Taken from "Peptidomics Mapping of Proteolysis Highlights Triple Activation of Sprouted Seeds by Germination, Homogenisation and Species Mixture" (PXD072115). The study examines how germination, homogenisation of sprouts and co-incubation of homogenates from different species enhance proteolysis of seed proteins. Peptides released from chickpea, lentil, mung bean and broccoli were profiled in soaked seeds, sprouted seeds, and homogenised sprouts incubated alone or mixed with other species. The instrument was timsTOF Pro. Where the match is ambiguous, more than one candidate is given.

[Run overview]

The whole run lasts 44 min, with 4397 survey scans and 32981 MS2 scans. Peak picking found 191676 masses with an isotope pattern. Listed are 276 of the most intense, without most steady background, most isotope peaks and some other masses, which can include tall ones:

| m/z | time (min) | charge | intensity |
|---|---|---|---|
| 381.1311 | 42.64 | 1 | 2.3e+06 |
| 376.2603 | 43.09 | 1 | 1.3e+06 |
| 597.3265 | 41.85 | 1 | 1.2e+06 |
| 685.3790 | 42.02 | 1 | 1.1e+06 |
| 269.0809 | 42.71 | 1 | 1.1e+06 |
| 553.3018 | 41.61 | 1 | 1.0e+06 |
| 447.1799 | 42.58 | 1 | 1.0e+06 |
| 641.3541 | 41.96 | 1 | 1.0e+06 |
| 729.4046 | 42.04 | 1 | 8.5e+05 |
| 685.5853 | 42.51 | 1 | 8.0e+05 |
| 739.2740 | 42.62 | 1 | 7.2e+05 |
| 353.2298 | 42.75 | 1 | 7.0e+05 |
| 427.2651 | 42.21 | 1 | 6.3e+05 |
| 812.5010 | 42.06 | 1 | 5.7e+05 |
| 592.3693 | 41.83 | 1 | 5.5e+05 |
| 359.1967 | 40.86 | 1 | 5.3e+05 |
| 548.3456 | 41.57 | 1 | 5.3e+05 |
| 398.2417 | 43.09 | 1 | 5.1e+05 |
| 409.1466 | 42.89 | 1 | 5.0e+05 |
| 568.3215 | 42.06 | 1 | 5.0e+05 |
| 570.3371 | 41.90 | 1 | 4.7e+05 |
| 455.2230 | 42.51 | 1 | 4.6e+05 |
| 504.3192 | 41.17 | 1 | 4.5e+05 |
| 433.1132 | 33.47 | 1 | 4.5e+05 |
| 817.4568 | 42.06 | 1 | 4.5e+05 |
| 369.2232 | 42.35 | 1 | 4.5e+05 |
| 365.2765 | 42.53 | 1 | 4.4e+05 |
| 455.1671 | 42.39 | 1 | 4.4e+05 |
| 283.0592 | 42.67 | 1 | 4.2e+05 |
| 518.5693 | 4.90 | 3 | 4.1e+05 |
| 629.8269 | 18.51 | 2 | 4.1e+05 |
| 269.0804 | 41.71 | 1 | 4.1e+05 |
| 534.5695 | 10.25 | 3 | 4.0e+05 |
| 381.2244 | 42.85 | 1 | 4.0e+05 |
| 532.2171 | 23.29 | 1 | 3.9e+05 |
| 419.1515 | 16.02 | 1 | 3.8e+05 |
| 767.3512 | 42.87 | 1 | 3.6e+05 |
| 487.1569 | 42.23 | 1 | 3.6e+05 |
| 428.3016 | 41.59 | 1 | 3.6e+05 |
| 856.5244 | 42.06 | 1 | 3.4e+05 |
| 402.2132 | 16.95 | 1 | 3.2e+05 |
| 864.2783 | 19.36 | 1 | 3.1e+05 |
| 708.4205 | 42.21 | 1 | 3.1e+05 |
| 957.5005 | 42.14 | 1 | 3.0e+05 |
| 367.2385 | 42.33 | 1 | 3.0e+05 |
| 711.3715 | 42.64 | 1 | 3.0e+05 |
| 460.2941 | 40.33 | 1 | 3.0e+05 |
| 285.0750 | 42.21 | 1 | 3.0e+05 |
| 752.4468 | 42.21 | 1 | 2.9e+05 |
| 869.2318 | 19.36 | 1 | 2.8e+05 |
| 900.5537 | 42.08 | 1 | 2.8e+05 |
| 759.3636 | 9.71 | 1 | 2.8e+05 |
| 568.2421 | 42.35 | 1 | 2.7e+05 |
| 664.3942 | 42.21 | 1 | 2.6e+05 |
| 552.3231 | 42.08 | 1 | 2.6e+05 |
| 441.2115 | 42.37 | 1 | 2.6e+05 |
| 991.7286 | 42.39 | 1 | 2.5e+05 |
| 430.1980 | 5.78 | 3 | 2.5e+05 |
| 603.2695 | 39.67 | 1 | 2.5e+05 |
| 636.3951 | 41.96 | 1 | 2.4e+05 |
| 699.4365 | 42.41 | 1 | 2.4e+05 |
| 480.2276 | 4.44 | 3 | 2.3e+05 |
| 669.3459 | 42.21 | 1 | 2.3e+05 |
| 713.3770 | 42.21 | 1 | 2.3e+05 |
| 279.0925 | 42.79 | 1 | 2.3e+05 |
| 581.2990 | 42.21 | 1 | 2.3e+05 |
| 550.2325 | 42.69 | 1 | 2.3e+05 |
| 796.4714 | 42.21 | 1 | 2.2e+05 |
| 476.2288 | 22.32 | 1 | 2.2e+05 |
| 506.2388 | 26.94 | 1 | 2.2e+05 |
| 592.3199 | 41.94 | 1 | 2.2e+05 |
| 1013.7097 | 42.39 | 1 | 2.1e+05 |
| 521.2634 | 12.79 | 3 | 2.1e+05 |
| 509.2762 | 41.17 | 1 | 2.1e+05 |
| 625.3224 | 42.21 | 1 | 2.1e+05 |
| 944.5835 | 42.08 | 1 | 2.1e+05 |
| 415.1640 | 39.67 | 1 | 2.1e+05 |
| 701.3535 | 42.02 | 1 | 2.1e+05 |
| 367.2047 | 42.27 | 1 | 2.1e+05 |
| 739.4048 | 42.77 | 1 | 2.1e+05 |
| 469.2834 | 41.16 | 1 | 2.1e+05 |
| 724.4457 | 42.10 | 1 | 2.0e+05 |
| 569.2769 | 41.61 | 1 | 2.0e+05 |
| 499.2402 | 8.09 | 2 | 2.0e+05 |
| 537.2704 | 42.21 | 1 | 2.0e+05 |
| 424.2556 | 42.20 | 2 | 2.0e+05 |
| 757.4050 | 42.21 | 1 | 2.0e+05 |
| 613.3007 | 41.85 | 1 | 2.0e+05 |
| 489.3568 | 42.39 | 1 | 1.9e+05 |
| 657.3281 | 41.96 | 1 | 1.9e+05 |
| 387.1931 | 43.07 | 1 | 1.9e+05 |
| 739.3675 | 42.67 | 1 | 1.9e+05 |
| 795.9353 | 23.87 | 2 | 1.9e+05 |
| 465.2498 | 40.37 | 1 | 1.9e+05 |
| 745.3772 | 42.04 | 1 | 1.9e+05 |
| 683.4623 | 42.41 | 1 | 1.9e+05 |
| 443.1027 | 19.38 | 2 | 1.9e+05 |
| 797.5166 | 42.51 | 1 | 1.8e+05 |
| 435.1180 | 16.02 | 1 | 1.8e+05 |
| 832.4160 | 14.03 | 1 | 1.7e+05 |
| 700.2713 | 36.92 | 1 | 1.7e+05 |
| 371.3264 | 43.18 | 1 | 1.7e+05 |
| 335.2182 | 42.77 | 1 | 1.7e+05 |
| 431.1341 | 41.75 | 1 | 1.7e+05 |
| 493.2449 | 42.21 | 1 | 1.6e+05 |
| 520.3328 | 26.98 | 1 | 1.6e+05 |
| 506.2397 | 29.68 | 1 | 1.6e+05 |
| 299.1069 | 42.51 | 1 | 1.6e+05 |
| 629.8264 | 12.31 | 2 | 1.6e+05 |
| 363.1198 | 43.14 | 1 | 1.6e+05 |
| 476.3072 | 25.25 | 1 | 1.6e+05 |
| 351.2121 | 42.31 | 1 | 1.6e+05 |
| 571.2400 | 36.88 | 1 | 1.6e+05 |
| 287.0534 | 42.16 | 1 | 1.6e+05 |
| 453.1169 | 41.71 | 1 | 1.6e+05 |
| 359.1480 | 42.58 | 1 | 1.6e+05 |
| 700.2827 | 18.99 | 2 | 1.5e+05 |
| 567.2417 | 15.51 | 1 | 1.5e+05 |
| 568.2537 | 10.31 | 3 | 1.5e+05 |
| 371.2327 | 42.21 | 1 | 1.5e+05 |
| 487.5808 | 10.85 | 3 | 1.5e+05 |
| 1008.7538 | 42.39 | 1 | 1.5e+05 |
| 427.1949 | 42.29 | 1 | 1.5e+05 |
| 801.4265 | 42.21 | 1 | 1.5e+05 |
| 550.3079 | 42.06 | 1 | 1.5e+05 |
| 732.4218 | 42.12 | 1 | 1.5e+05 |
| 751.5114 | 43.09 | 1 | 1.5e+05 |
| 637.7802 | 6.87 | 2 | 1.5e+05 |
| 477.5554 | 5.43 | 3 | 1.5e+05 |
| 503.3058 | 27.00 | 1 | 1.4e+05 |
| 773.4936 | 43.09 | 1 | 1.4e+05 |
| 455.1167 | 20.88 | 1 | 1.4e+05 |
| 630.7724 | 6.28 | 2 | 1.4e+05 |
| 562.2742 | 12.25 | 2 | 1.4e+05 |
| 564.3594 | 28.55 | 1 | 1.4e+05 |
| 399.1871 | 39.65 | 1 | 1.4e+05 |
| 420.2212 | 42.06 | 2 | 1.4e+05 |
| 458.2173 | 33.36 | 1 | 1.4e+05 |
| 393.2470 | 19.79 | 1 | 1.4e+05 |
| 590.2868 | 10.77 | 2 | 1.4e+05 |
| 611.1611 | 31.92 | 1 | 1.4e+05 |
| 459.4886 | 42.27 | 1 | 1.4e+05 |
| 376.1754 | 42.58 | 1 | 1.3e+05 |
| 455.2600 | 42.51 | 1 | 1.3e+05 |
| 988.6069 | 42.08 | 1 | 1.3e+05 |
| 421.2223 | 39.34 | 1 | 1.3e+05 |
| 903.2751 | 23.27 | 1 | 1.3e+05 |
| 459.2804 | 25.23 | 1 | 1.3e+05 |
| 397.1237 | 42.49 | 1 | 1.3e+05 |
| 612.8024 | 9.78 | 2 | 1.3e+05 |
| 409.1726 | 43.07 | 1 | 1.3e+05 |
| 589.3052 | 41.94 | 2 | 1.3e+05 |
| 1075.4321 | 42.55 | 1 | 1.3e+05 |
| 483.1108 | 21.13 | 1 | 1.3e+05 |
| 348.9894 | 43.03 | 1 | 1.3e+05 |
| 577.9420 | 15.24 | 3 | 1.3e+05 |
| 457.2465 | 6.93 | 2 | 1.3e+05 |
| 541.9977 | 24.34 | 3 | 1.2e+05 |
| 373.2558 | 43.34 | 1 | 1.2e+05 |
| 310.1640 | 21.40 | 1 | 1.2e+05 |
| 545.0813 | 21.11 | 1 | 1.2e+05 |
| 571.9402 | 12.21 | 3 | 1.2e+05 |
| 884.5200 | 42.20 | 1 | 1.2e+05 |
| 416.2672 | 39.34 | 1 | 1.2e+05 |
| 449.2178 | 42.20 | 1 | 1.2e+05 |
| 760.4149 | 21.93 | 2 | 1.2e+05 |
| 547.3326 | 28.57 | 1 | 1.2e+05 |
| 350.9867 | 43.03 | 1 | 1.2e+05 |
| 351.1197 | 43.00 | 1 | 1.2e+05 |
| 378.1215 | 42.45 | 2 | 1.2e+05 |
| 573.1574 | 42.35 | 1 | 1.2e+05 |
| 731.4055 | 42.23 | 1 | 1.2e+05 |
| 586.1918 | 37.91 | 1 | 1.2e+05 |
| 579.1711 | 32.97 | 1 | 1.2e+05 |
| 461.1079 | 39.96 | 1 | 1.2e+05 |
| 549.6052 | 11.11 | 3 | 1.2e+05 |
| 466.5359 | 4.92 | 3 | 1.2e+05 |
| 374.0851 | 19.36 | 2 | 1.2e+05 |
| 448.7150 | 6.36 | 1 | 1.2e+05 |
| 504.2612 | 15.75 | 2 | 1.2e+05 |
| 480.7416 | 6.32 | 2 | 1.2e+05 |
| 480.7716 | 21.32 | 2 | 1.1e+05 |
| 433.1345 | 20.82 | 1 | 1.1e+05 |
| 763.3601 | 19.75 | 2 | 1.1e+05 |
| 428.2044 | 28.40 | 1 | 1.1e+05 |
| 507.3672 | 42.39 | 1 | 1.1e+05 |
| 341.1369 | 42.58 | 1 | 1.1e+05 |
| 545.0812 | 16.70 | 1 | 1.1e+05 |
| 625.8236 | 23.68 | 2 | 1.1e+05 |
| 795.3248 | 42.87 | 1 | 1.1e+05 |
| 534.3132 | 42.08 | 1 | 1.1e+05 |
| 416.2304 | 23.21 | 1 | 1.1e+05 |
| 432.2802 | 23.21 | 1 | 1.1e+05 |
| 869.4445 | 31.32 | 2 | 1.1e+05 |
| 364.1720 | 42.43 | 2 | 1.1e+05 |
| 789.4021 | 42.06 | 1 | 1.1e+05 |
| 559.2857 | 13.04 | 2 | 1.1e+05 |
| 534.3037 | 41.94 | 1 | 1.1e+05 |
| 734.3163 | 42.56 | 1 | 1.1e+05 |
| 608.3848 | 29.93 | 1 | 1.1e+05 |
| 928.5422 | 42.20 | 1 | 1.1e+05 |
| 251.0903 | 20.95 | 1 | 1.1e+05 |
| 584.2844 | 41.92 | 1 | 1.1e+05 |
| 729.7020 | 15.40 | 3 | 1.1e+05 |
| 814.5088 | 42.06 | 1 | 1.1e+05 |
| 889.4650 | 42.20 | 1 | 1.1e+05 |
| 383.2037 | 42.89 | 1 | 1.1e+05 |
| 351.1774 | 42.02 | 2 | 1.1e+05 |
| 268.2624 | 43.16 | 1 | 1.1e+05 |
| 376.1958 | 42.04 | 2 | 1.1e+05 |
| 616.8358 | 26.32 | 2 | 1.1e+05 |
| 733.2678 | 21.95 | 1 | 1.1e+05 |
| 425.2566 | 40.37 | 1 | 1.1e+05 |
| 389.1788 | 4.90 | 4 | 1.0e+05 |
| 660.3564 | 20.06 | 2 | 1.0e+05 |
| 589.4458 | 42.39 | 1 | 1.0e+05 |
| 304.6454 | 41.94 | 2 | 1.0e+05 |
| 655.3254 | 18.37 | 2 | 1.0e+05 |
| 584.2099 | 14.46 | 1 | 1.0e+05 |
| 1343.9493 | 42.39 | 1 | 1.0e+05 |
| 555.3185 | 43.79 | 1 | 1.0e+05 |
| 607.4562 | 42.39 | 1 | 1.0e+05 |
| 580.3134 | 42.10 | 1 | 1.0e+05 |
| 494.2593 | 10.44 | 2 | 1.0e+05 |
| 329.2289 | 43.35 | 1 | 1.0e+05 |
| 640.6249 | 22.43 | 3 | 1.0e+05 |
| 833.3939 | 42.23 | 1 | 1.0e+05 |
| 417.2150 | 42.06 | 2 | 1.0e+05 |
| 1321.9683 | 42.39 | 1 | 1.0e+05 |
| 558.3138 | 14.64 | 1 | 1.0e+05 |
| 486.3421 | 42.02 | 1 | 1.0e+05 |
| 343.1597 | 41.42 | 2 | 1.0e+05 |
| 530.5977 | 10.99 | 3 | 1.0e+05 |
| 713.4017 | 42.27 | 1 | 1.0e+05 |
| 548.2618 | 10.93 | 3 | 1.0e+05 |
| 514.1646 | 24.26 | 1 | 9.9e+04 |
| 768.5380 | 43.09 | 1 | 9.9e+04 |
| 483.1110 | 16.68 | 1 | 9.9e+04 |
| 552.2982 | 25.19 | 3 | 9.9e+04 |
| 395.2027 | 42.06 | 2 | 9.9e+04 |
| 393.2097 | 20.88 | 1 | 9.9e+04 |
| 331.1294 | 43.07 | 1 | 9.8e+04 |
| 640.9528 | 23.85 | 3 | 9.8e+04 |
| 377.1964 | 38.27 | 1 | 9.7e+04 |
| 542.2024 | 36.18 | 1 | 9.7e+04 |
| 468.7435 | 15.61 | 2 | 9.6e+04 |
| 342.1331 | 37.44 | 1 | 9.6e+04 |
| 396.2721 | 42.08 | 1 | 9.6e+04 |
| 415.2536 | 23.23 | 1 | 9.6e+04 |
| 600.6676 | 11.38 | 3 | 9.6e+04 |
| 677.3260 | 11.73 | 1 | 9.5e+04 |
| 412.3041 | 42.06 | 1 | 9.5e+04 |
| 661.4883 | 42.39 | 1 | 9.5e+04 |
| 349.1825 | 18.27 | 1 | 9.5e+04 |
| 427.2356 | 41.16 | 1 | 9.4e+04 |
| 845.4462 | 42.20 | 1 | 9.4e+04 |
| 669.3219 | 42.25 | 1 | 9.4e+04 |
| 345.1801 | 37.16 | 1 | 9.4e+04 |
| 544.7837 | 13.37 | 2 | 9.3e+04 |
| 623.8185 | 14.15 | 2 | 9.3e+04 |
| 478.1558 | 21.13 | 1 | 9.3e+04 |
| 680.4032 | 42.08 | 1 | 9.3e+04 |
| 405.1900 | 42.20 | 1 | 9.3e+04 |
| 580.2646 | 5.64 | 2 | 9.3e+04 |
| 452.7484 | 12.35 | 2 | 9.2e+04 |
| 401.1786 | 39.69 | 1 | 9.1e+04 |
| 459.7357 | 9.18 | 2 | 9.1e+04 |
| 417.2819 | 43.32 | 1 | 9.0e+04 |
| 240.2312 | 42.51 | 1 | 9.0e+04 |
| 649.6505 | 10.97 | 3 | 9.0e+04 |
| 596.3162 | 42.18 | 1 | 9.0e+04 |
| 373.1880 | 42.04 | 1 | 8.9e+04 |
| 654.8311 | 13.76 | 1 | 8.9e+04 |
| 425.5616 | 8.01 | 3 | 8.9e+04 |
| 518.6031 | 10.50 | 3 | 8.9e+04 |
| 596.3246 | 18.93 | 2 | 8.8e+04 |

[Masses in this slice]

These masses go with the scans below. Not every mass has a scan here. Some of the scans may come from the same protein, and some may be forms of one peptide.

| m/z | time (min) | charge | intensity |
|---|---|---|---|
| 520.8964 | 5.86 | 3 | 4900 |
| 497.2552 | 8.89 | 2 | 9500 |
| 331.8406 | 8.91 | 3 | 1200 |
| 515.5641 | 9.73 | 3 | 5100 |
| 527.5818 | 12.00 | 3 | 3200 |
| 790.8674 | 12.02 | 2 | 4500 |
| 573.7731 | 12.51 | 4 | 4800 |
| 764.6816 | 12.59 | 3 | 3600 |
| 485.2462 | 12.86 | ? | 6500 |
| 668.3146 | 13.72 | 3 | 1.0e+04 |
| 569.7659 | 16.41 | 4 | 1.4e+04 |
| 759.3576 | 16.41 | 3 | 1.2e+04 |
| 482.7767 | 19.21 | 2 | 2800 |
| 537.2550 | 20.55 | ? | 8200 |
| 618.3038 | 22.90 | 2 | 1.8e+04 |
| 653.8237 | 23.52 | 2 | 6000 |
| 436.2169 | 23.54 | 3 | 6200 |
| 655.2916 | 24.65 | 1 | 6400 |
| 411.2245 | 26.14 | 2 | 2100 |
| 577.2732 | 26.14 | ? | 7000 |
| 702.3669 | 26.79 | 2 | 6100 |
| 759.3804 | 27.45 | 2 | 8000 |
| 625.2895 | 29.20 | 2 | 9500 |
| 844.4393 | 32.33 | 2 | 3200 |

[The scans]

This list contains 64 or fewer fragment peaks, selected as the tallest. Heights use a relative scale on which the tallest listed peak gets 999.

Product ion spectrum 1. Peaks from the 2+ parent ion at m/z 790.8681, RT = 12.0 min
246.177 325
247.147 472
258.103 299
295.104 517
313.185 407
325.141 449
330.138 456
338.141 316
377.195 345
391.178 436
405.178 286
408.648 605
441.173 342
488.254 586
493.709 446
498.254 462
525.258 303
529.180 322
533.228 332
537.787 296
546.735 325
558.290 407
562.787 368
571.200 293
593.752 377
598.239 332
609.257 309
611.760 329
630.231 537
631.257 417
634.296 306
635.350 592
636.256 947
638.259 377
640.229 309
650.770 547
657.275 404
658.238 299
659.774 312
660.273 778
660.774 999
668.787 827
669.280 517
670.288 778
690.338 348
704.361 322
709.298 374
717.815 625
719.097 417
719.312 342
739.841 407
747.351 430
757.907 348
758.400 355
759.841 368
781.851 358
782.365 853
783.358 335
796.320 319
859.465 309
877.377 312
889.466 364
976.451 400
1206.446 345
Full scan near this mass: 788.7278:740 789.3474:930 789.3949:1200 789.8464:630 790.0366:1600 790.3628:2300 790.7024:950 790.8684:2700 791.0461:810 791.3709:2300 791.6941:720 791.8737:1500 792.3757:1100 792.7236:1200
Identified fragments:
y(2): 246.177
b(3): 330.138
b(4)-H2O: 441.173
y(8)-H2O++: 488.254
b(5)-NH3: 571.200
y(5): 635.350
b(6)-NH3: 658.238
b(11)-NH3++: 659.774
y(11)++: 690.338
b(12)-NH3++: 709.298
b(12)++: 717.815
y(12)++: 747.351
precursor-H2O++: 781.851
precursor-NH3++: 782.365
y(7)-NH3: 889.466
ID: SNQEESRDFQNVK
Conf.: 98%
Protein: Embryonic protein DC-8-like (LOC101509550, A0A1S2YPX2)

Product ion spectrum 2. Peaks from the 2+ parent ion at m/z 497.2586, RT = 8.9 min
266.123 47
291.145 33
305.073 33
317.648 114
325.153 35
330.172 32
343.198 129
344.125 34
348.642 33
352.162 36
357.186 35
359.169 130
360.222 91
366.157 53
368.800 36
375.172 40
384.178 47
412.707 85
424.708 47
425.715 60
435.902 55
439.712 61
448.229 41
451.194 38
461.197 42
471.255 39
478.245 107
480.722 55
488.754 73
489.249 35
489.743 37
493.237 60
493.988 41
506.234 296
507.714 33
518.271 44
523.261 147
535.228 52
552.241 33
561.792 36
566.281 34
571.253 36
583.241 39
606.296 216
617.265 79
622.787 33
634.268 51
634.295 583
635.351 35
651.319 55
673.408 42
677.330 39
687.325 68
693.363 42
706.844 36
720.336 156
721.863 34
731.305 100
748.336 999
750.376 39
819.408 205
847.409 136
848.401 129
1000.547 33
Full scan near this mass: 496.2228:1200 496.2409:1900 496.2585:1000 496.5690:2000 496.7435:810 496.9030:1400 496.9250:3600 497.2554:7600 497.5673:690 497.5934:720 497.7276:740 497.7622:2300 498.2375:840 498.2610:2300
Identified fragments:
b(5)++: 317.648
y(3)-NH3: 343.198
b(3): 359.169
y(3): 360.222
b(6)-NH3++: 366.157
y(4)-NH3: 471.255
precursor-NH3++: 488.754
b(4): 506.234
a(5): 606.296
b(5)-NH3: 617.265
b(5): 634.295
y(5): 635.351
a(6): 720.336
b(6)-NH3: 731.305
b(6): 748.336
y(6): 750.376
a(7): 819.408
b(7): 847.409
ID: SRDFQNVK
Conf.: 99%
Protein: Embryonic protein DC-8-like (LOC101509550, A0A1S2YPX2)

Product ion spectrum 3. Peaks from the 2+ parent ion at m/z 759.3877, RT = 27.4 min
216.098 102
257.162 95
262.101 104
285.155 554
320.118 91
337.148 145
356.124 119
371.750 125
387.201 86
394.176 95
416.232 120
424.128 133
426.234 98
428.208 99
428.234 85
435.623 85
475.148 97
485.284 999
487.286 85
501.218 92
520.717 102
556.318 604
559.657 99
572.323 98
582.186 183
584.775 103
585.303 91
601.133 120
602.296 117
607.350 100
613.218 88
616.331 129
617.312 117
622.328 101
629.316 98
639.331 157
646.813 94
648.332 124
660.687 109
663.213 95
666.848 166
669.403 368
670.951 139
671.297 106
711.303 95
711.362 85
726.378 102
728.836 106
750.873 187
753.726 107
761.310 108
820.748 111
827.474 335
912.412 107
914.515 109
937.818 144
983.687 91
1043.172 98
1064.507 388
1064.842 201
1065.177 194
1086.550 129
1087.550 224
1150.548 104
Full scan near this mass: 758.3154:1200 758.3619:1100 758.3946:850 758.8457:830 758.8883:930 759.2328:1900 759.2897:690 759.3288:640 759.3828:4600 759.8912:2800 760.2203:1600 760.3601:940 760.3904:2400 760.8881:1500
Identified fragments:
a(3): 257.162
b(3): 285.155
y(5): 485.284
y(6): 556.318
y(13)++: 617.312
y(14)++: 666.848
y(7): 669.403
precursor-NH3++: 750.873
b(8)-NH3: 761.310
y(9): 827.474
y(12): 1086.550
ID: NAVFGDSSALAPGGVR
Conf.: 99%
Protein: Serine hydroxymethyltransferase (LOC101491885, A0A1S2YB61)

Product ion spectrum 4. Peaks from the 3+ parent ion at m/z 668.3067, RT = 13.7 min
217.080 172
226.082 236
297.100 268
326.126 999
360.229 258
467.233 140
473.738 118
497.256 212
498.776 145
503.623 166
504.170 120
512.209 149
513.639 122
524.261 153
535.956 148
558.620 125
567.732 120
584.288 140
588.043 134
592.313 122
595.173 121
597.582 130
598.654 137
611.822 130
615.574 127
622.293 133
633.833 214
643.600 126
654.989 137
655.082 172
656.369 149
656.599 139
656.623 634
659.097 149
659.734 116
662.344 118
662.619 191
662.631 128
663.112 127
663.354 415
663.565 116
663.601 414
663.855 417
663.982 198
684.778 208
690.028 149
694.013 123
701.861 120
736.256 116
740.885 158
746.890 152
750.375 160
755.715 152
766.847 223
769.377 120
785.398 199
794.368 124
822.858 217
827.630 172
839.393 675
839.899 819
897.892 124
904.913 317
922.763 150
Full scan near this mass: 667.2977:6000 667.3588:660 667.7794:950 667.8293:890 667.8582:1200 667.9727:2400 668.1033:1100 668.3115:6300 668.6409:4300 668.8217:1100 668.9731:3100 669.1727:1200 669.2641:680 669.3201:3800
Identified fragments:
b(3): 326.126
y(8)++: 497.256
precursor-NH3+++: 662.631
b(12)++: 684.778
y(6): 750.375
y(14)++: 839.393
y(14)++ isotope: 839.899
y(15)++: 904.913
ID: GHMPSNQEESRDFQNVK
Conf.: 90%
Protein: Embryonic protein DC-8-like (LOC101509550, A0A1S2YPX2)

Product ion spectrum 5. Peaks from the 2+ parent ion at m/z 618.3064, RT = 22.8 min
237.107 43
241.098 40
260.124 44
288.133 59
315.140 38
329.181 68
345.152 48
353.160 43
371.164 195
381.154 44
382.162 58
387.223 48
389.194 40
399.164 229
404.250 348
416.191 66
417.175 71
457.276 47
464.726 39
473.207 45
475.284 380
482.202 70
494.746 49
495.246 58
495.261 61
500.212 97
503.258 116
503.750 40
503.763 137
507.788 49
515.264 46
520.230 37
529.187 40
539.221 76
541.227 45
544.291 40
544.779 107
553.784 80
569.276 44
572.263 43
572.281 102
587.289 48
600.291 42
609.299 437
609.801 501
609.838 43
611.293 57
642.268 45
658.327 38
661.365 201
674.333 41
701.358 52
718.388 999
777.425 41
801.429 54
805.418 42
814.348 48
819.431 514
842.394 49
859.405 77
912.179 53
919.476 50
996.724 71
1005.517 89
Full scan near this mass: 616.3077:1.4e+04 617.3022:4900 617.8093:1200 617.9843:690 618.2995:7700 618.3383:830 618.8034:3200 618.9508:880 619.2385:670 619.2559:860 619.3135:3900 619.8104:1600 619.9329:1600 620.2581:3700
Identified fragments:
int(TW): 288.133
int(AKE): 329.181
int(WTG): 345.152
y(3)-NH3: 387.223
b(3)-H2O: 399.164
y(3): 404.250
int(TGWA): 416.191
b(3): 417.175
y(4)-H2O: 457.276
y(4): 475.284
y(8)-NH3++: 494.746
y(8)-NH3++ isotope: 495.246
b(4)-H2O: 500.212
y(8)++: 503.258
y(8)++ isotope: 503.763
y(9)-H2O++: 544.779
y(9)++: 553.784
precursor-H2O++: 609.299
precursor-H2O++ isotope: 609.801
y(5): 661.365
y(6)-NH3: 701.358
y(6): 718.388
y(7)-H2O: 801.429
b(7)-H2O: 814.348
y(7): 819.431
y(8): 1005.517
ID: ETWTGWAKEK
Conf.: 99%
Protein: Embryonic protein DC-8-like (LOC101509550, A0A1S2YPX2)

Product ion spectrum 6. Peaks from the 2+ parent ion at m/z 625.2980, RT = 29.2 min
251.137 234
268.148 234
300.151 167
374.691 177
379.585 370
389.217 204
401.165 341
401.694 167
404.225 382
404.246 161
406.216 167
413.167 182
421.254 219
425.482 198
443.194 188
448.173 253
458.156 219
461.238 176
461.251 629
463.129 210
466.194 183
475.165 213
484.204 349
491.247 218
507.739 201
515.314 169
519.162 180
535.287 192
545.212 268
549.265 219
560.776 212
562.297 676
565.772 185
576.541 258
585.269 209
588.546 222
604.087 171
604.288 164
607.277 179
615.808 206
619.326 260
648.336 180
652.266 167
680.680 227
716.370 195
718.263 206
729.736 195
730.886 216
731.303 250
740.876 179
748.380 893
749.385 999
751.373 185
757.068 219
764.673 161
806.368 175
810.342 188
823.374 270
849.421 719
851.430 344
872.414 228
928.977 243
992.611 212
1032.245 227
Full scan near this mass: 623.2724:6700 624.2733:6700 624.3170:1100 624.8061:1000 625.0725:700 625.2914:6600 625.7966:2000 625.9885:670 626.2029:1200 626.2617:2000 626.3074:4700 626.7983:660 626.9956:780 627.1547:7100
Identified fragments:
y(6)++: 374.691
b(4): 401.165
y(3): 404.225
y(4): 461.251
b(5)-H2O: 484.204
y(10)++: 560.776
y(5): 562.297
y(6): 748.380
y(7): 849.421
ID: EAAETWTGWAK
Conf.: 99%
Protein: Embryonic protein DC-8-like (LOC101509550, A0A1S2YPX2)

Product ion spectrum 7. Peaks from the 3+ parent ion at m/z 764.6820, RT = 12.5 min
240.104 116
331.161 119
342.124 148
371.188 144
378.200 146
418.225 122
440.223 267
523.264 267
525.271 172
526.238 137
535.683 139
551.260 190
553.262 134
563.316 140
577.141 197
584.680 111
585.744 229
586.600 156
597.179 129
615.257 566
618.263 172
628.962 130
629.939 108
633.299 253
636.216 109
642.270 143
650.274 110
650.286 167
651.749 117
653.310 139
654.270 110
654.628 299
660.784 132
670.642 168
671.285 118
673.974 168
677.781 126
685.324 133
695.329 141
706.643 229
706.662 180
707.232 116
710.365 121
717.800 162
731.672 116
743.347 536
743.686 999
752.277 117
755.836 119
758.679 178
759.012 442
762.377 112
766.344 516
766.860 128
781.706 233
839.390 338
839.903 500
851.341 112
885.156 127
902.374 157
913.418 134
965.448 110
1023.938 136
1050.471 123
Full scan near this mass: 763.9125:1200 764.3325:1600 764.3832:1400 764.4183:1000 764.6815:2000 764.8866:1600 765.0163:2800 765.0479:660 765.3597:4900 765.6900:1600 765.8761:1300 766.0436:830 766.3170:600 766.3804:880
Identified fragments:
b(4): 331.161
b(6)-CH4SO: 551.260
y(9)-NH3++: 553.262
b(11)++: 585.744
b(6): 615.257
b(12)++: 650.274
y(18)+++: 706.662
precursor-CH4SO+++: 743.347
precursor-CH4SO+++ isotope: 743.686
precursor-H2O+++: 758.679
precursor-NH3+++: 759.012
y(14)++: 839.390
b(18)++: 1023.938
y(18)-H2O++: 1050.471
ID: SSVGHM[Oxidation]PSNQEESRDFQNVK
Conf.: 55%
Next best: none of these (confidence 45%)
Protein: Embryonic protein DC-8-like (LOC101509550, A0A1S2YPX2), if the peptide is right

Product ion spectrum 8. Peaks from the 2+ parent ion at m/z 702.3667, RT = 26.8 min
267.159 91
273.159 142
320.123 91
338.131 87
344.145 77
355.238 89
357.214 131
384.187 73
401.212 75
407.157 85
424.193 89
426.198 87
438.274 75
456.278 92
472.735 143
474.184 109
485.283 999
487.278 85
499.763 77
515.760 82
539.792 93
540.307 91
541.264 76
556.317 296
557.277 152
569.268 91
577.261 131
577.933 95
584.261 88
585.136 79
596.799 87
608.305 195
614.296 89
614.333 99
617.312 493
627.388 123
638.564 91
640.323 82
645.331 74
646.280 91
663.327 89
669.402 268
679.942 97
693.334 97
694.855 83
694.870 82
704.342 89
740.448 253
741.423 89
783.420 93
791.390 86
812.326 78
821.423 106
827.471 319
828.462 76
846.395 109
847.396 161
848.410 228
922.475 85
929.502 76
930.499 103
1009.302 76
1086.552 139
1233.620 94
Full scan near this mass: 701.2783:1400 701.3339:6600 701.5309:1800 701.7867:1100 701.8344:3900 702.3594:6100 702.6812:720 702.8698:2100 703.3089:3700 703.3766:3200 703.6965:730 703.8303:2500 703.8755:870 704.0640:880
Relative to scan 3, the neutral mass is about 114.04 Da lighter. Shared peaks include that scan's y(5), y(6), y(7), y(9), y(12) and y(13)++.
Identified fragments:
int(FGD): 320.123
int(FGDS): 407.157
y(5): 485.283
y(6): 556.317
b(6): 577.261
y(13)-H2O++: 608.305
y(13)++: 617.312
b(7)-H2O: 646.280
y(7): 669.402
y(9): 827.471
b(9): 848.410
y(12): 1086.552
y(13): 1233.620
ID: AVFGDSSALAPGGVR
Conf.: 99%
Protein: Serine hydroxymethyltransferase (LOC101491885, A0A1S2YB61)

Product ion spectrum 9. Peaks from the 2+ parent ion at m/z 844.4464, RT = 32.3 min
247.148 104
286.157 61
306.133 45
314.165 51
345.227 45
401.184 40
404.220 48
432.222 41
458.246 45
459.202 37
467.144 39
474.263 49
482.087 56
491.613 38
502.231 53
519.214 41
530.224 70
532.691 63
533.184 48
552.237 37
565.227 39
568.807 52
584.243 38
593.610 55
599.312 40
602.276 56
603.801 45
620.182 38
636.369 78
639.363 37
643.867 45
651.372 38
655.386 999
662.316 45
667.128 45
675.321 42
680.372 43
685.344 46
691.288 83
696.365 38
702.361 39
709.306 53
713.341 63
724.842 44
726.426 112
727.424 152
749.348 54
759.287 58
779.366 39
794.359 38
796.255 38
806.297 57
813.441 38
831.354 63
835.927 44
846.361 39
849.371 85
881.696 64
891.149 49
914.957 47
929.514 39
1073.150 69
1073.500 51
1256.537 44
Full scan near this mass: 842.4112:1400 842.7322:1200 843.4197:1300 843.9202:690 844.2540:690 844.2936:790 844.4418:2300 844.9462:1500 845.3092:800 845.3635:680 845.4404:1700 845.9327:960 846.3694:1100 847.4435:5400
Compared with scan 3, this peptide measures about 170.12 Da heavier. Moved by the same mass, divided by the ion's charge: that scan's y(5) to 655.386 (y(7) here), y(6) to 726.426 (y(8) here), y(13)++ to 702.361 (y(15)++ here).
Identified fragments:
y(3): 345.227
b(4): 432.222
y(7): 655.386
y(15)++: 702.361
y(8): 726.426
b(9)-H2O: 831.354
precursor-NH3++: 835.927
b(9): 849.371
ID: NAVFGDSSALAPGGVRIG
Conf.: 85%
Next best: none of these (confidence 15%)
Protein: Serine hydroxymethyltransferase (LOC101491885, A0A1S2YB61)

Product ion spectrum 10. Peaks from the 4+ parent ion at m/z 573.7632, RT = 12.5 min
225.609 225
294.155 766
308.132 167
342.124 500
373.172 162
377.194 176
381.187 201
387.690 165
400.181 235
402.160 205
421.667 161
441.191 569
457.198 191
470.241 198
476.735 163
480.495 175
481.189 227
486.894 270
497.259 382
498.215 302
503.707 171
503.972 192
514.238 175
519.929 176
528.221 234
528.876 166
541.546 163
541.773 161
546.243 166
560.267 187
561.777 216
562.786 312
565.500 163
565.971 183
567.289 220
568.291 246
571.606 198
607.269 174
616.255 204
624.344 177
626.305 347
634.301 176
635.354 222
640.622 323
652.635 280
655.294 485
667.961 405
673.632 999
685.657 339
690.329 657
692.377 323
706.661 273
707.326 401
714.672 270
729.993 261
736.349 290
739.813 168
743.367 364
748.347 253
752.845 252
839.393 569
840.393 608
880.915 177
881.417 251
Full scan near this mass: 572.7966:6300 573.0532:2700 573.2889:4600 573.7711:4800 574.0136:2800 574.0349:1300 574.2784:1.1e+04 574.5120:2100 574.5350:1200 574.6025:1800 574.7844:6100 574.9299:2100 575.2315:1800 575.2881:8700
Identified fragments:
b(5)-H2O++: 225.609
int(VGH): 294.155
b(6)++: 308.132
int(GHM[Oxidation]): 342.124
int(SVGH): 381.187
b(8)++: 400.181
int(VGHM[Oxidation]): 441.191
b(9)++: 457.198
y(8)++: 497.259
y(9)++: 561.777
y(10)++: 626.305
y(5): 635.354
y(17)+++: 673.632
y(11)++: 690.329
y(18)+++: 706.661
y(14)++: 839.393
ID: SSVGHM[Oxidation]PSNQEESRDFQNVK
Conf.: 90%
Protein: Embryonic protein DC-8-like (LOC101509550, A0A1S2YPX2)

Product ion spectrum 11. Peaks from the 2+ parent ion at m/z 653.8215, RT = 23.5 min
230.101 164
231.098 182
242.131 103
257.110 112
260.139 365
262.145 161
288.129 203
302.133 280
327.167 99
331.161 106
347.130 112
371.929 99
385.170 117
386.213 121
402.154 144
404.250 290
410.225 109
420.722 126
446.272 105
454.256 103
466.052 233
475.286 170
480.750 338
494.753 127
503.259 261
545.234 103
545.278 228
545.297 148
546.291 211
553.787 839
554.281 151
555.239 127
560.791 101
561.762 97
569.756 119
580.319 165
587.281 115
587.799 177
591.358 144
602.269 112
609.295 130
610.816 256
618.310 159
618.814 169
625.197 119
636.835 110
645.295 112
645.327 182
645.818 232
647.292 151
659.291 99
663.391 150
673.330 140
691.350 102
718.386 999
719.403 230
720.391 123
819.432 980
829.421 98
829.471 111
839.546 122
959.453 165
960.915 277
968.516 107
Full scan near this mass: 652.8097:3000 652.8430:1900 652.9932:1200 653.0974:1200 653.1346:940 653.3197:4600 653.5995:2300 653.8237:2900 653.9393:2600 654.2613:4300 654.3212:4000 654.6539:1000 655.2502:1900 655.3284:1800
Compared with scan 5, the neutral mass is about 71.03 Da heavier. Recurring here: scan 5's y(3), y(4), y(6), y(7), y(8)++ and y(9)++.
Identified fragments:
b(3): 302.133
y(3): 404.250
y(7)++: 410.225
y(4): 475.286
y(8)-NH3++: 494.753
y(8)++: 503.259
y(9)-NH3++: 545.278
y(9)++: 553.787
y(10)-H2O++: 609.295
y(10)++: 618.310
y(10)++ isotope: 618.814
y(6): 718.386
y(7): 819.432
ID: AETWTGWAKEK
Conf.: 99%
Protein: Embryonic protein DC-8-like (LOC101509550, A0A1S2YPX2)

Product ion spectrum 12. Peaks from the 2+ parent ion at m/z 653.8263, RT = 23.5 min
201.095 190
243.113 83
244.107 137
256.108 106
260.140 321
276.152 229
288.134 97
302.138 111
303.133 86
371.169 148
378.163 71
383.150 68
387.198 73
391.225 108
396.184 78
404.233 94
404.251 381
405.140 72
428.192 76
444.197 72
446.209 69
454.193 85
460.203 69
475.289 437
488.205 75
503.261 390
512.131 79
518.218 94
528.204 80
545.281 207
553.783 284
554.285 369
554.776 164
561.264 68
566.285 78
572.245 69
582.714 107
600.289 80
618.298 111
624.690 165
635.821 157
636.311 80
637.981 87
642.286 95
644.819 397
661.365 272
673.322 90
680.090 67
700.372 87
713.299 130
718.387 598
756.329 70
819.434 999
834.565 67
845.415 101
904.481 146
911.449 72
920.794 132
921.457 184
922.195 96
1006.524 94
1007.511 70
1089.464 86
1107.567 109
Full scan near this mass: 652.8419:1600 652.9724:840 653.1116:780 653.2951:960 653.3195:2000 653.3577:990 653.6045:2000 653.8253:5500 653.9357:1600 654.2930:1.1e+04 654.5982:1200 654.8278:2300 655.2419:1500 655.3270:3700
The same precursor as scan 11 and at about the same time. The peaks in common include that scan's b(3), y(3), y(4), y(6), y(7), y(8)++, y(9)++ and y(10)++.
Identified fragments:
int(GW): 244.107
int(TW-CO): 260.140
y(2): 276.152
int(TW): 288.134
b(3): 302.138
y(3): 404.251
y(4): 475.289
b(4): 488.205
y(8)++: 503.261
y(9)-NH3++: 545.281
y(9)++: 553.783
y(9)++ isotope: 554.285
y(10)++: 618.298
precursor-H2O++: 644.819
y(5): 661.365
y(6)-H2O: 700.372
y(6): 718.387
y(7): 819.434
ID: AETWTGWAKEK
Conf.: 99%
Protein: Embryonic protein DC-8-like (LOC101509550, A0A1S2YPX2)

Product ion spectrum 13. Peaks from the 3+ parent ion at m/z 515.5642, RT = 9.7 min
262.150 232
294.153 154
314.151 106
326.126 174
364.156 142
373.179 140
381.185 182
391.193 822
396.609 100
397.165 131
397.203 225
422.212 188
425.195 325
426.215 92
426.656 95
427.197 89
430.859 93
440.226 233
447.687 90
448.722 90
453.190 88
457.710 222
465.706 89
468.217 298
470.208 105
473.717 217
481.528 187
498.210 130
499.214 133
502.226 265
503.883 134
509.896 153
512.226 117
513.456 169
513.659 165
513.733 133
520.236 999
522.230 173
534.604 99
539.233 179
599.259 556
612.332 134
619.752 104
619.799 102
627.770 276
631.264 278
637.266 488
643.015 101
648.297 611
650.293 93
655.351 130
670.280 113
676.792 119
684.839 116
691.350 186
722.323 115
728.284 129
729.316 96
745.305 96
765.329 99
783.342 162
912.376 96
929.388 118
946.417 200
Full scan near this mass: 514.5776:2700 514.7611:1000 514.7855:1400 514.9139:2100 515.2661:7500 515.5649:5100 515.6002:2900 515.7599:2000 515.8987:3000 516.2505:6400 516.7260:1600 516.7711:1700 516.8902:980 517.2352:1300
Identified fragments:
y(2): 262.150
int(VGH): 294.153
int(GHM): 326.126
y(3)-H2O: 373.179
int(SVGH): 381.185
y(3): 391.193
y(7)++: 425.195
a(5): 440.226
int(HMPS): 453.190
b(5): 468.217
y(8)++: 473.717
y(4)-H2O: 502.226
precursor-NH3+++: 509.896
y(4): 520.236
y(9)++: 539.233
b(6): 599.259
y(11)-NH3++: 627.770
y(5)-NH3: 631.264
y(5): 648.297
b(13)-H2O++: 676.792
y(13)++: 729.316
y(6)-NH3: 745.305
b(8)-H2O: 765.329
b(8): 783.342
y(8)-NH3: 929.388
y(8): 946.417
ID: SSVGHMPSNQEESR
Conf.: 99%
Protein: Embryonic protein DC-8-like (LOC101509550, A0A1S2YPX2)

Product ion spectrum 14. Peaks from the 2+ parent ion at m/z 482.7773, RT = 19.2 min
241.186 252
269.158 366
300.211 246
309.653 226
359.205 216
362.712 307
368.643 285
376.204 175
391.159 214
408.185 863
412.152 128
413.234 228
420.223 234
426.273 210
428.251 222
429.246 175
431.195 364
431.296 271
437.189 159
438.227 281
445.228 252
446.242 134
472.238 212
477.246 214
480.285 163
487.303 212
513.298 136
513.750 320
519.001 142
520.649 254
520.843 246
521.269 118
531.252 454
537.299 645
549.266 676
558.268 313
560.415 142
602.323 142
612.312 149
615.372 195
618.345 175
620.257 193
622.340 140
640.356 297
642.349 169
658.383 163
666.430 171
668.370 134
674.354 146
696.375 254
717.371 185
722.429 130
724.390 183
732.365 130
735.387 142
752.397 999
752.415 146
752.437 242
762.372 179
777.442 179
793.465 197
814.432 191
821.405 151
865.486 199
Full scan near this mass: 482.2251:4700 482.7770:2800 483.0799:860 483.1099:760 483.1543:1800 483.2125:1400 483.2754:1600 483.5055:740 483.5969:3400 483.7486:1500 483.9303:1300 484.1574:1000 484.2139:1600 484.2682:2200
Identified fragments:
y(5)++: 269.158
b(5): 428.251
y(4): 480.285
y(5): 537.299
y(8): 752.397
y(9): 865.486
ID: VLGGTGYIGK
Conf.: 20%
Next best: VIGGTGYIGK (confidence 20%); VLGGTGYLGK (confidence 20%); none of these (confidence 40%)
I/L variants: identical fragment masses.
Protein: Isoflavone reductase-like protein (LOC101508417, A0A1S2YYS5), if the peptide is right

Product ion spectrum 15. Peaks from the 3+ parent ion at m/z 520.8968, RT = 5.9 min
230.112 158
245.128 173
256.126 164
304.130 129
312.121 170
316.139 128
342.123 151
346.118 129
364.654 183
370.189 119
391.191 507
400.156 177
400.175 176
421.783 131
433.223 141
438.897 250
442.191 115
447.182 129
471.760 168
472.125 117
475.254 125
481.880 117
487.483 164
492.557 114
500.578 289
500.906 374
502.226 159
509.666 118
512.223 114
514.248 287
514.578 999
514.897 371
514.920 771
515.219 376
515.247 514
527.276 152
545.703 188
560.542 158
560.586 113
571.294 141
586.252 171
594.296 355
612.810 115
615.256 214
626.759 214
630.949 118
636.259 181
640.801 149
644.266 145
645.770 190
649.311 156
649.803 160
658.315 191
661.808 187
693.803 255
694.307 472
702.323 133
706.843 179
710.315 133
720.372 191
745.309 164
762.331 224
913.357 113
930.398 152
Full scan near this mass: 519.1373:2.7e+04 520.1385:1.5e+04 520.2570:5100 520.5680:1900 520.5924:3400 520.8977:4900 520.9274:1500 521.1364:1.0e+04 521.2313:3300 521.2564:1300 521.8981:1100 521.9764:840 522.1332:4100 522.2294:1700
Identified fragments:
y(2)-NH3: 245.128
b(3)-H2O: 256.126
y(5)-NH3++: 316.139
int(GHM[Oxidation]): 342.123
y(3): 391.191
b(8)++: 400.175
y(4)-H2O: 502.226
b(10)-H2O++: 512.223
precursor-H2O+++: 514.897
precursor-NH3+++: 515.219
b(6): 615.256
y(11)++: 644.266
y(12)-CH4SO++: 661.808
y(12)++: 693.803
b(7)-H2O: 694.307
y(6)-NH3: 745.309
y(6): 762.331
ID: SSVGHM[Oxidation]PSNQEESR
Conf.: 60%
Next best: none of these (confidence 40%)
Protein: Embryonic protein DC-8-like (LOC101509550, A0A1S2YPX2), if the peptide is right

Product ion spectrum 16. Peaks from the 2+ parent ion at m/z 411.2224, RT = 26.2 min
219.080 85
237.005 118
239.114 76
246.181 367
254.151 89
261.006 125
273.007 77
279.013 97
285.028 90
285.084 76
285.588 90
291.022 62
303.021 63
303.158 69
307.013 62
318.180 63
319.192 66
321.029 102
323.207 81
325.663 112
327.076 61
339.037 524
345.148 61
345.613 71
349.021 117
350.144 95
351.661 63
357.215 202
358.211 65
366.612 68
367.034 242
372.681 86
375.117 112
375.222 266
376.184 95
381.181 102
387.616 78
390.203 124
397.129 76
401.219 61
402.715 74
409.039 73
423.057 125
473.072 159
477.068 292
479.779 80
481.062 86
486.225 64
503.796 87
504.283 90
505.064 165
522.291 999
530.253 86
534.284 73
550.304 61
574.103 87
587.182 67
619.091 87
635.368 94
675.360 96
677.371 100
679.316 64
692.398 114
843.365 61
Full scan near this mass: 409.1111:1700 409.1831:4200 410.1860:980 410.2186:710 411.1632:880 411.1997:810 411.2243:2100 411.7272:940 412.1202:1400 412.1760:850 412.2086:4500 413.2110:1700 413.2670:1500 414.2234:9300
Identified fragments:
y(2): 246.181
int(GIF): 318.180
y(3)-H2O: 357.215
y(3): 375.222
int(FEV): 376.184
int(IFE): 390.203
y(4)-H2O: 504.283
y(4): 522.291
y(5): 635.368
y(6): 692.398
ID: EGIFEVK
Conf.: 99%
Protein: LOW QUALITY PROTEIN: heat shock cognate 70 kDa protein 2 (LOC101501450, A0A3Q7XXP6)

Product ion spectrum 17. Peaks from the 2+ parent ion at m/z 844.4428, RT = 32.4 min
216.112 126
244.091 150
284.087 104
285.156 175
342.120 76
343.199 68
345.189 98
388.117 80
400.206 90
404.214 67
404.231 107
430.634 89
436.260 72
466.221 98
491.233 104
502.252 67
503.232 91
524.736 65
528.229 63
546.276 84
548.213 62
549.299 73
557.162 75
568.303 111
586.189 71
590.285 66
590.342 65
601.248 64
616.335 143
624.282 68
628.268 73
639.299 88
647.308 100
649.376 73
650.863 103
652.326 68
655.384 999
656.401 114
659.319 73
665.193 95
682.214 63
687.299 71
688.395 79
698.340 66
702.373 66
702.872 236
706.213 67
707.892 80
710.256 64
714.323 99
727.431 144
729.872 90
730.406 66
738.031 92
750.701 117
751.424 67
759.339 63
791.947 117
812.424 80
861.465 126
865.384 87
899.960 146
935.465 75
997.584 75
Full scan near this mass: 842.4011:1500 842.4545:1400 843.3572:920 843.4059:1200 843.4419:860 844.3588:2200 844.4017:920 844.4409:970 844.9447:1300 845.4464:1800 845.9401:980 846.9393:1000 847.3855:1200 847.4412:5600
Compared with scan 3, this peptide measures about 170.11 Da heavier. The peaks in common include that scan's b(3). Moved by the same mass, divided by the ion's charge: that scan's y(5) to 655.384 (y(7) here), y(9) to 997.584 (y(11) here), y(13)++ to 702.373 (y(15)++ here).
Identified fragments:
b(3): 285.156
y(7): 655.384
y(15)++: 702.373
y(11): 997.584
ID: NAVFGDSSALAPGGVRIG
Conf.: 55%
Next best: none of these (confidence 45%)
Protein: Serine hydroxymethyltransferase (LOC101491885, A0A1S2YB61), if the peptide is right

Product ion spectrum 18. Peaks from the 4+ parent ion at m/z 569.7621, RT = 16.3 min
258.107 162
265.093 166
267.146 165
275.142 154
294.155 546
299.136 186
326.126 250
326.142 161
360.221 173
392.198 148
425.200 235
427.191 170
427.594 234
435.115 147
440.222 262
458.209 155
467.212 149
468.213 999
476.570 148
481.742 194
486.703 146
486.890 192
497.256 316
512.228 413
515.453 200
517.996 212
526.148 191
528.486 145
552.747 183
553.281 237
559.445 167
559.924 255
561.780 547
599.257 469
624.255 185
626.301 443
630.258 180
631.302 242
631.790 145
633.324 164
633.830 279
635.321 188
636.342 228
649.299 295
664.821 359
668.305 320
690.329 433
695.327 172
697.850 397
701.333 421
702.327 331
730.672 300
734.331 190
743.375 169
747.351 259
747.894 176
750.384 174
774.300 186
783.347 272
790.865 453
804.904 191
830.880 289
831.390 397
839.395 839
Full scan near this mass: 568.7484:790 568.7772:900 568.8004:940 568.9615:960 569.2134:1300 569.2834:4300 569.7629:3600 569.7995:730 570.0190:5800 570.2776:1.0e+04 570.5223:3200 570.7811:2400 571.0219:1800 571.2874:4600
Relative to scan 10, this peptide measures about 16.00 Da lighter. Shared peaks include scan 10's y(8)++, y(9)++, y(10)++, y(11)++ and y(14)++. Shifted by that mass, divided by the ion's charge: that scan's y(17)+++ to 668.305, y(18)+++ to 701.333.
Identified fragments:
int(QE): 258.107
int(VGH): 294.155
int(PSN): 299.136
int(GHM): 326.126
y(3): 360.221
int(PSNQ): 427.191
a(5): 440.222
b(5): 468.213
y(8)++: 497.256
y(14)+++: 559.924
y(9)++: 561.780
b(6): 599.257
y(10)++: 626.301
y(16)+++: 649.299
y(17)+++: 668.305
y(11)++: 690.329
y(18)+++: 701.333
y(12)++: 747.351
y(6): 750.384
b(8): 783.347
y(13)++: 790.865
y(14)-NH3++: 830.880
y(14)-NH3++ isotope: 831.390
y(14)++: 839.395
ID: SSVGHMPSNQEESRDFQNVK
Conf.: 99%
Protein: Embryonic protein DC-8-like (LOC101509550, A0A1S2YPX2)

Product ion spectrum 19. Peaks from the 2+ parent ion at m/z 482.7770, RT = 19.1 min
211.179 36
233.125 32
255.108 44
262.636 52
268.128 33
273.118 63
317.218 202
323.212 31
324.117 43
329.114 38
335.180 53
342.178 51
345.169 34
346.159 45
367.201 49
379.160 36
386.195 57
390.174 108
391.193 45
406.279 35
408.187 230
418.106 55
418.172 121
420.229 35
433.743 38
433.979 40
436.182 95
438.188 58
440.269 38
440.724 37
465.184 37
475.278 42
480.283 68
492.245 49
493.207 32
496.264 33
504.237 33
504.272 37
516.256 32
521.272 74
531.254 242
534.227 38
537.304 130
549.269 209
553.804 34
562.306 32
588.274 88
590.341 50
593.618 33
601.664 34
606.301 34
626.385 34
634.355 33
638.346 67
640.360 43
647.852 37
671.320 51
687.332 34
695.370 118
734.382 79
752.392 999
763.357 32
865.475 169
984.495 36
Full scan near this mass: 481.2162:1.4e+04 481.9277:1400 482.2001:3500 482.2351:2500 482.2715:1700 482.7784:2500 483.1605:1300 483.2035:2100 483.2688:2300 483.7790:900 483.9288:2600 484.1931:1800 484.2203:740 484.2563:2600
Identified fragments:
int(GGTG): 273.118
y(3): 317.218
int(GTGY): 379.160
y(4): 480.283
y(5): 537.304
y(6): 638.346
y(7): 695.370
y(8)-H2O: 734.382
y(8): 752.392
y(9): 865.475
ID: VLGGTGYIGK
Conf.: 35%
Next best: VIGGTGYIGK (confidence 30%); VLGGTGYLGK (confidence 30%)
I/L variants: identical fragment masses.
Protein: Isoflavone reductase-like protein (LOC101508417, A0A1S2YYS5)

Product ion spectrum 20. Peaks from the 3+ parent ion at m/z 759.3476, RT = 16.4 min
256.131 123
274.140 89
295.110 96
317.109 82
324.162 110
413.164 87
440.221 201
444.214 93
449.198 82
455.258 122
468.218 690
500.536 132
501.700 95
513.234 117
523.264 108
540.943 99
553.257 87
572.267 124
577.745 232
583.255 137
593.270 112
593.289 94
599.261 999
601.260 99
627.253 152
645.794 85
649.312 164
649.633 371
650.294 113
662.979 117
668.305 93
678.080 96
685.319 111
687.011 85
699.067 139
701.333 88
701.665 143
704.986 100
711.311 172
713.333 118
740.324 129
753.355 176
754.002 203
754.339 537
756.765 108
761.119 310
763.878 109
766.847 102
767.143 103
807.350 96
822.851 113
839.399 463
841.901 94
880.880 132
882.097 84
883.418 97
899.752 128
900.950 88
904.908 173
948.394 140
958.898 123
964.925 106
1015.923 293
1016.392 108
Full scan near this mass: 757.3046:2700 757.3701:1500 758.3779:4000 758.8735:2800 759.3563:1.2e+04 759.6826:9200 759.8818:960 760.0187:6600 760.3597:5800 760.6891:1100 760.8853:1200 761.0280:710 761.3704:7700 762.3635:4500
The same neutral mass as scan 18, in a different charge state and at about the same time. Recurring here: scan 18's b(5), b(6), y(14)++ and y(17)+++.
Identified fragments:
b(3)-H2O: 256.131
b(3): 274.140
a(5): 440.221
b(9)++: 449.198
b(5): 468.218
b(10)++: 513.234
y(9)-NH3++: 553.257
b(11)++: 577.745
b(6): 599.261
y(17)+++: 668.305
precursor-H2O+++: 753.355
y(14)++: 839.399
y(15)++: 904.908
b(17)++: 958.898
y(16)-NH3++: 964.925
b(18)++: 1015.923
ID: SSVGHMPSNQEESRDFQNVK
Conf.: 90%
Protein: Embryonic protein DC-8-like (LOC101509550, A0A1S2YPX2)

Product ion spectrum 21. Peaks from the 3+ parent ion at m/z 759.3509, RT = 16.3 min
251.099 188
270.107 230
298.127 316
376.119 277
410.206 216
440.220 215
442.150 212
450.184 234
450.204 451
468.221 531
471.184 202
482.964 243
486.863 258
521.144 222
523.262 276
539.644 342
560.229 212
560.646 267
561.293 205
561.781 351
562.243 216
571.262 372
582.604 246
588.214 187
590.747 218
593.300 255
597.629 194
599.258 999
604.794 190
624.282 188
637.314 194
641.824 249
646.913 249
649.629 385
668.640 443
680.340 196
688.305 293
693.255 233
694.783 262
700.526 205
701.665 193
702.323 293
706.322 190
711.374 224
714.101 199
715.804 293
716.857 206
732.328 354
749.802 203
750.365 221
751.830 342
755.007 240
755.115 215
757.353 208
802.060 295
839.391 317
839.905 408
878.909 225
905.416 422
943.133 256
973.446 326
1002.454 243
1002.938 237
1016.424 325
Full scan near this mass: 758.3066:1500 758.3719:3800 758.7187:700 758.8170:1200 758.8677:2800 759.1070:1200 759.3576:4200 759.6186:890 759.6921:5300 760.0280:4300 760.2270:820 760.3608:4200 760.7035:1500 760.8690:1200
Same precursor as scan 20 and at about the same time. The peaks in common include that scan's b(5), b(6) and y(14)++.
Identified fragments:
b(5)-H2O: 450.204
b(5): 468.221
y(9)++: 561.781
a(6): 571.262
b(6): 599.258
y(6): 750.365
y(14)++: 839.391
y(16)++: 973.446
ID: SSVGHMPSNQEESRDFQNVK
Conf.: 85%
Next best: none of these (confidence 15%)
Protein: Embryonic protein DC-8-like (LOC101509550, A0A1S2YPX2)

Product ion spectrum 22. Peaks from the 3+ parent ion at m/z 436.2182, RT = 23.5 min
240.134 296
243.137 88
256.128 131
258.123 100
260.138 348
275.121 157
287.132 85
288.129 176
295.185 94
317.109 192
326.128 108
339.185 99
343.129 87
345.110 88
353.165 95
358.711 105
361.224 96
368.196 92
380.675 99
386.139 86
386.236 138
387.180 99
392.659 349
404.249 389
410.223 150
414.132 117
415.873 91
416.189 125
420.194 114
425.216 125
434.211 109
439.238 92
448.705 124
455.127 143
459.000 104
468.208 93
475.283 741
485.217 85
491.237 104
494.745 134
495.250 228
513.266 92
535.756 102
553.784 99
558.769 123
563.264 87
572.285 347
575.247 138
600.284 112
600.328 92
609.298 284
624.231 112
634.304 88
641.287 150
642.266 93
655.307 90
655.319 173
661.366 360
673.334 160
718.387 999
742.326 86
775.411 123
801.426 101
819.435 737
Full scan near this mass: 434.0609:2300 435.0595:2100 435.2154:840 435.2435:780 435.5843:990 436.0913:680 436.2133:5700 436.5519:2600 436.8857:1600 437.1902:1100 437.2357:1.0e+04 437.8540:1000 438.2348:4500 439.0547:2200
Same neutral mass as scan 11, in a different charge state and at about the same time. The peaks in common include that scan's y(3), y(4), y(6), y(7), y(7)++ and y(9)++.
Identified fragments:
y(3)-H2O: 386.236
y(3): 404.249
y(7)++: 410.223
int(TGWA): 416.189
y(4): 475.283
y(8)-NH3++: 494.745
y(9)++: 553.784
y(10)-H2O++: 609.298
y(5): 661.366
y(6): 718.387
y(7)-H2O: 801.426
y(7): 819.435
ID: AETWTGWAKEK
Conf.: 99%
Protein: Embryonic protein DC-8-like (LOC101509550, A0A1S2YPX2)

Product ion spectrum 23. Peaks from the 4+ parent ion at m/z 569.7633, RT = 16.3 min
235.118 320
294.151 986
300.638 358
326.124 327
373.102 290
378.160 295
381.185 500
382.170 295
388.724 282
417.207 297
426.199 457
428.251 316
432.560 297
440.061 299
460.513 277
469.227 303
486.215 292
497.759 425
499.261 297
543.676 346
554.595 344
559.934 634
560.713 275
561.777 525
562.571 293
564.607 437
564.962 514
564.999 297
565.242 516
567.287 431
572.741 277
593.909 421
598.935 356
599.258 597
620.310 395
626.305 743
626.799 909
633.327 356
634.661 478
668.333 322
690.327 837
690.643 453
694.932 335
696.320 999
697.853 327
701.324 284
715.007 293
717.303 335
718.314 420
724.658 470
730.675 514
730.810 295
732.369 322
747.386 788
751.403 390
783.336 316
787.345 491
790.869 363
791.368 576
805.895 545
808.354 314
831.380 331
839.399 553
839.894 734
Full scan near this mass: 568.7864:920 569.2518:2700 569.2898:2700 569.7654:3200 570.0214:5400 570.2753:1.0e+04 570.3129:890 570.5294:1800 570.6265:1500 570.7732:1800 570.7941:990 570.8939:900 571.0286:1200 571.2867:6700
The same precursor as scan 18 and at about the same time. The peaks in common include that scan's b(8), y(9)++, y(10)++, y(11)++, y(13)++, y(14)++, y(14)+++ and y(18)+++.
Identified fragments:
int(SVGH): 381.185
y(14)+++: 559.934
y(9)++: 561.777
b(6): 599.258
y(10)++: 626.305
y(11)++: 690.327
b(7): 696.320
y(18)+++: 701.324
y(6)-H2O: 732.369
b(8): 783.336
y(13)++: 790.869
y(13)++ isotope: 791.368
y(14)++: 839.399
y(14)++ isotope: 839.894
ID: SSVGHMPSNQEESRDFQNVK
Conf.: 90%
Protein: Embryonic protein DC-8-like (LOC101509550, A0A1S2YPX2)

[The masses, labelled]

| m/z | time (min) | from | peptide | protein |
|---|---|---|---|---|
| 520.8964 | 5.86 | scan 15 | SSVGHM[Oxidation]PSNQEESR (uncertain) | Embryonic protein DC-8-like (A0A1S2YPX2), if the peptide is right |
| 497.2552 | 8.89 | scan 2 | SRDFQNVK | Embryonic protein DC-8-like (A0A1S2YPX2) |
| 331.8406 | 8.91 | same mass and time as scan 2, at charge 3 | SRDFQNVK | Embryonic protein DC-8-like (A0A1S2YPX2) |
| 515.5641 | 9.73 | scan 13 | SSVGHMPSNQEESR | Embryonic protein DC-8-like (A0A1S2YPX2) |
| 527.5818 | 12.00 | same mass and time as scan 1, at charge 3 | SNQEESRDFQNVK | Embryonic protein DC-8-like (A0A1S2YPX2) |
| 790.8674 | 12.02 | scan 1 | SNQEESRDFQNVK | Embryonic protein DC-8-like (A0A1S2YPX2) |
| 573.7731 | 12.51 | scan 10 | SSVGHM[Oxidation]PSNQEESRDFQNVK | Embryonic protein DC-8-like (A0A1S2YPX2) |
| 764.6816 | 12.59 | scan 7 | SSVGHM[Oxidation]PSNQEESRDFQNVK (uncertain) | Embryonic protein DC-8-like (A0A1S2YPX2), if the peptide is right |
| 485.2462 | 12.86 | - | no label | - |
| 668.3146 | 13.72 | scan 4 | GHMPSNQEESRDFQNVK | Embryonic protein DC-8-like (A0A1S2YPX2) |
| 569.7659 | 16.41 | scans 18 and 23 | SSVGHMPSNQEESRDFQNVK | Embryonic protein DC-8-like (A0A1S2YPX2) |
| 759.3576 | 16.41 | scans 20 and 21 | SSVGHMPSNQEESRDFQNVK | Embryonic protein DC-8-like (A0A1S2YPX2) |
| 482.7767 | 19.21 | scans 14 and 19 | VLGGTGYIGK (I or L uncertain) | Isoflavone reductase-like protein (A0A1S2YYS5) |
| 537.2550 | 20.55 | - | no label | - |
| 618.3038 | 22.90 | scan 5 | ETWTGWAKEK | Embryonic protein DC-8-like (A0A1S2YPX2) |
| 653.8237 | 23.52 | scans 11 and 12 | AETWTGWAKEK | Embryonic protein DC-8-like (A0A1S2YPX2) |
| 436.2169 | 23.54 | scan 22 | AETWTGWAKEK | Embryonic protein DC-8-like (A0A1S2YPX2) |
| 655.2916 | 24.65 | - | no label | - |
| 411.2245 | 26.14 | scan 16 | EGIFEVK | LOW QUALITY PROTEIN: heat shock cognate 70 kDa protein 2 (A0A3Q7XXP6) |
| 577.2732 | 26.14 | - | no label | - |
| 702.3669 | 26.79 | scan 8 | AVFGDSSALAPGGVR | Serine hydroxymethyltransferase (A0A1S2YB61) |
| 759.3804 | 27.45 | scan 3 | NAVFGDSSALAPGGVR | Serine hydroxymethyltransferase (A0A1S2YB61) |
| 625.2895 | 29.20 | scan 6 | EAAETWTGWAK | Embryonic protein DC-8-like (A0A1S2YPX2) |
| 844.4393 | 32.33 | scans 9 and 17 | NAVFGDSSALAPGGVRIG | Serine hydroxymethyltransferase (A0A1S2YB61) |

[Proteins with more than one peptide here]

- Scans 1, 2, 4, 5, 6, 10, 11, 12, 13, 18, 20, 21, 22 and 23: 8 peptides of Embryonic protein DC-8-like (LOC101509550, A0A1S2YPX2). These scans cover residues 25-44 and 63-75 of its 424 residues. Scans 7 and 15 may belong here too.
- Scans 3, 8 and 9: 3 peptides of Serine hydroxymethyltransferase (LOC101491885, A0A1S2YB61). These scans cover residues 374-391 of its 471 residues. Scan 17 may belong here too.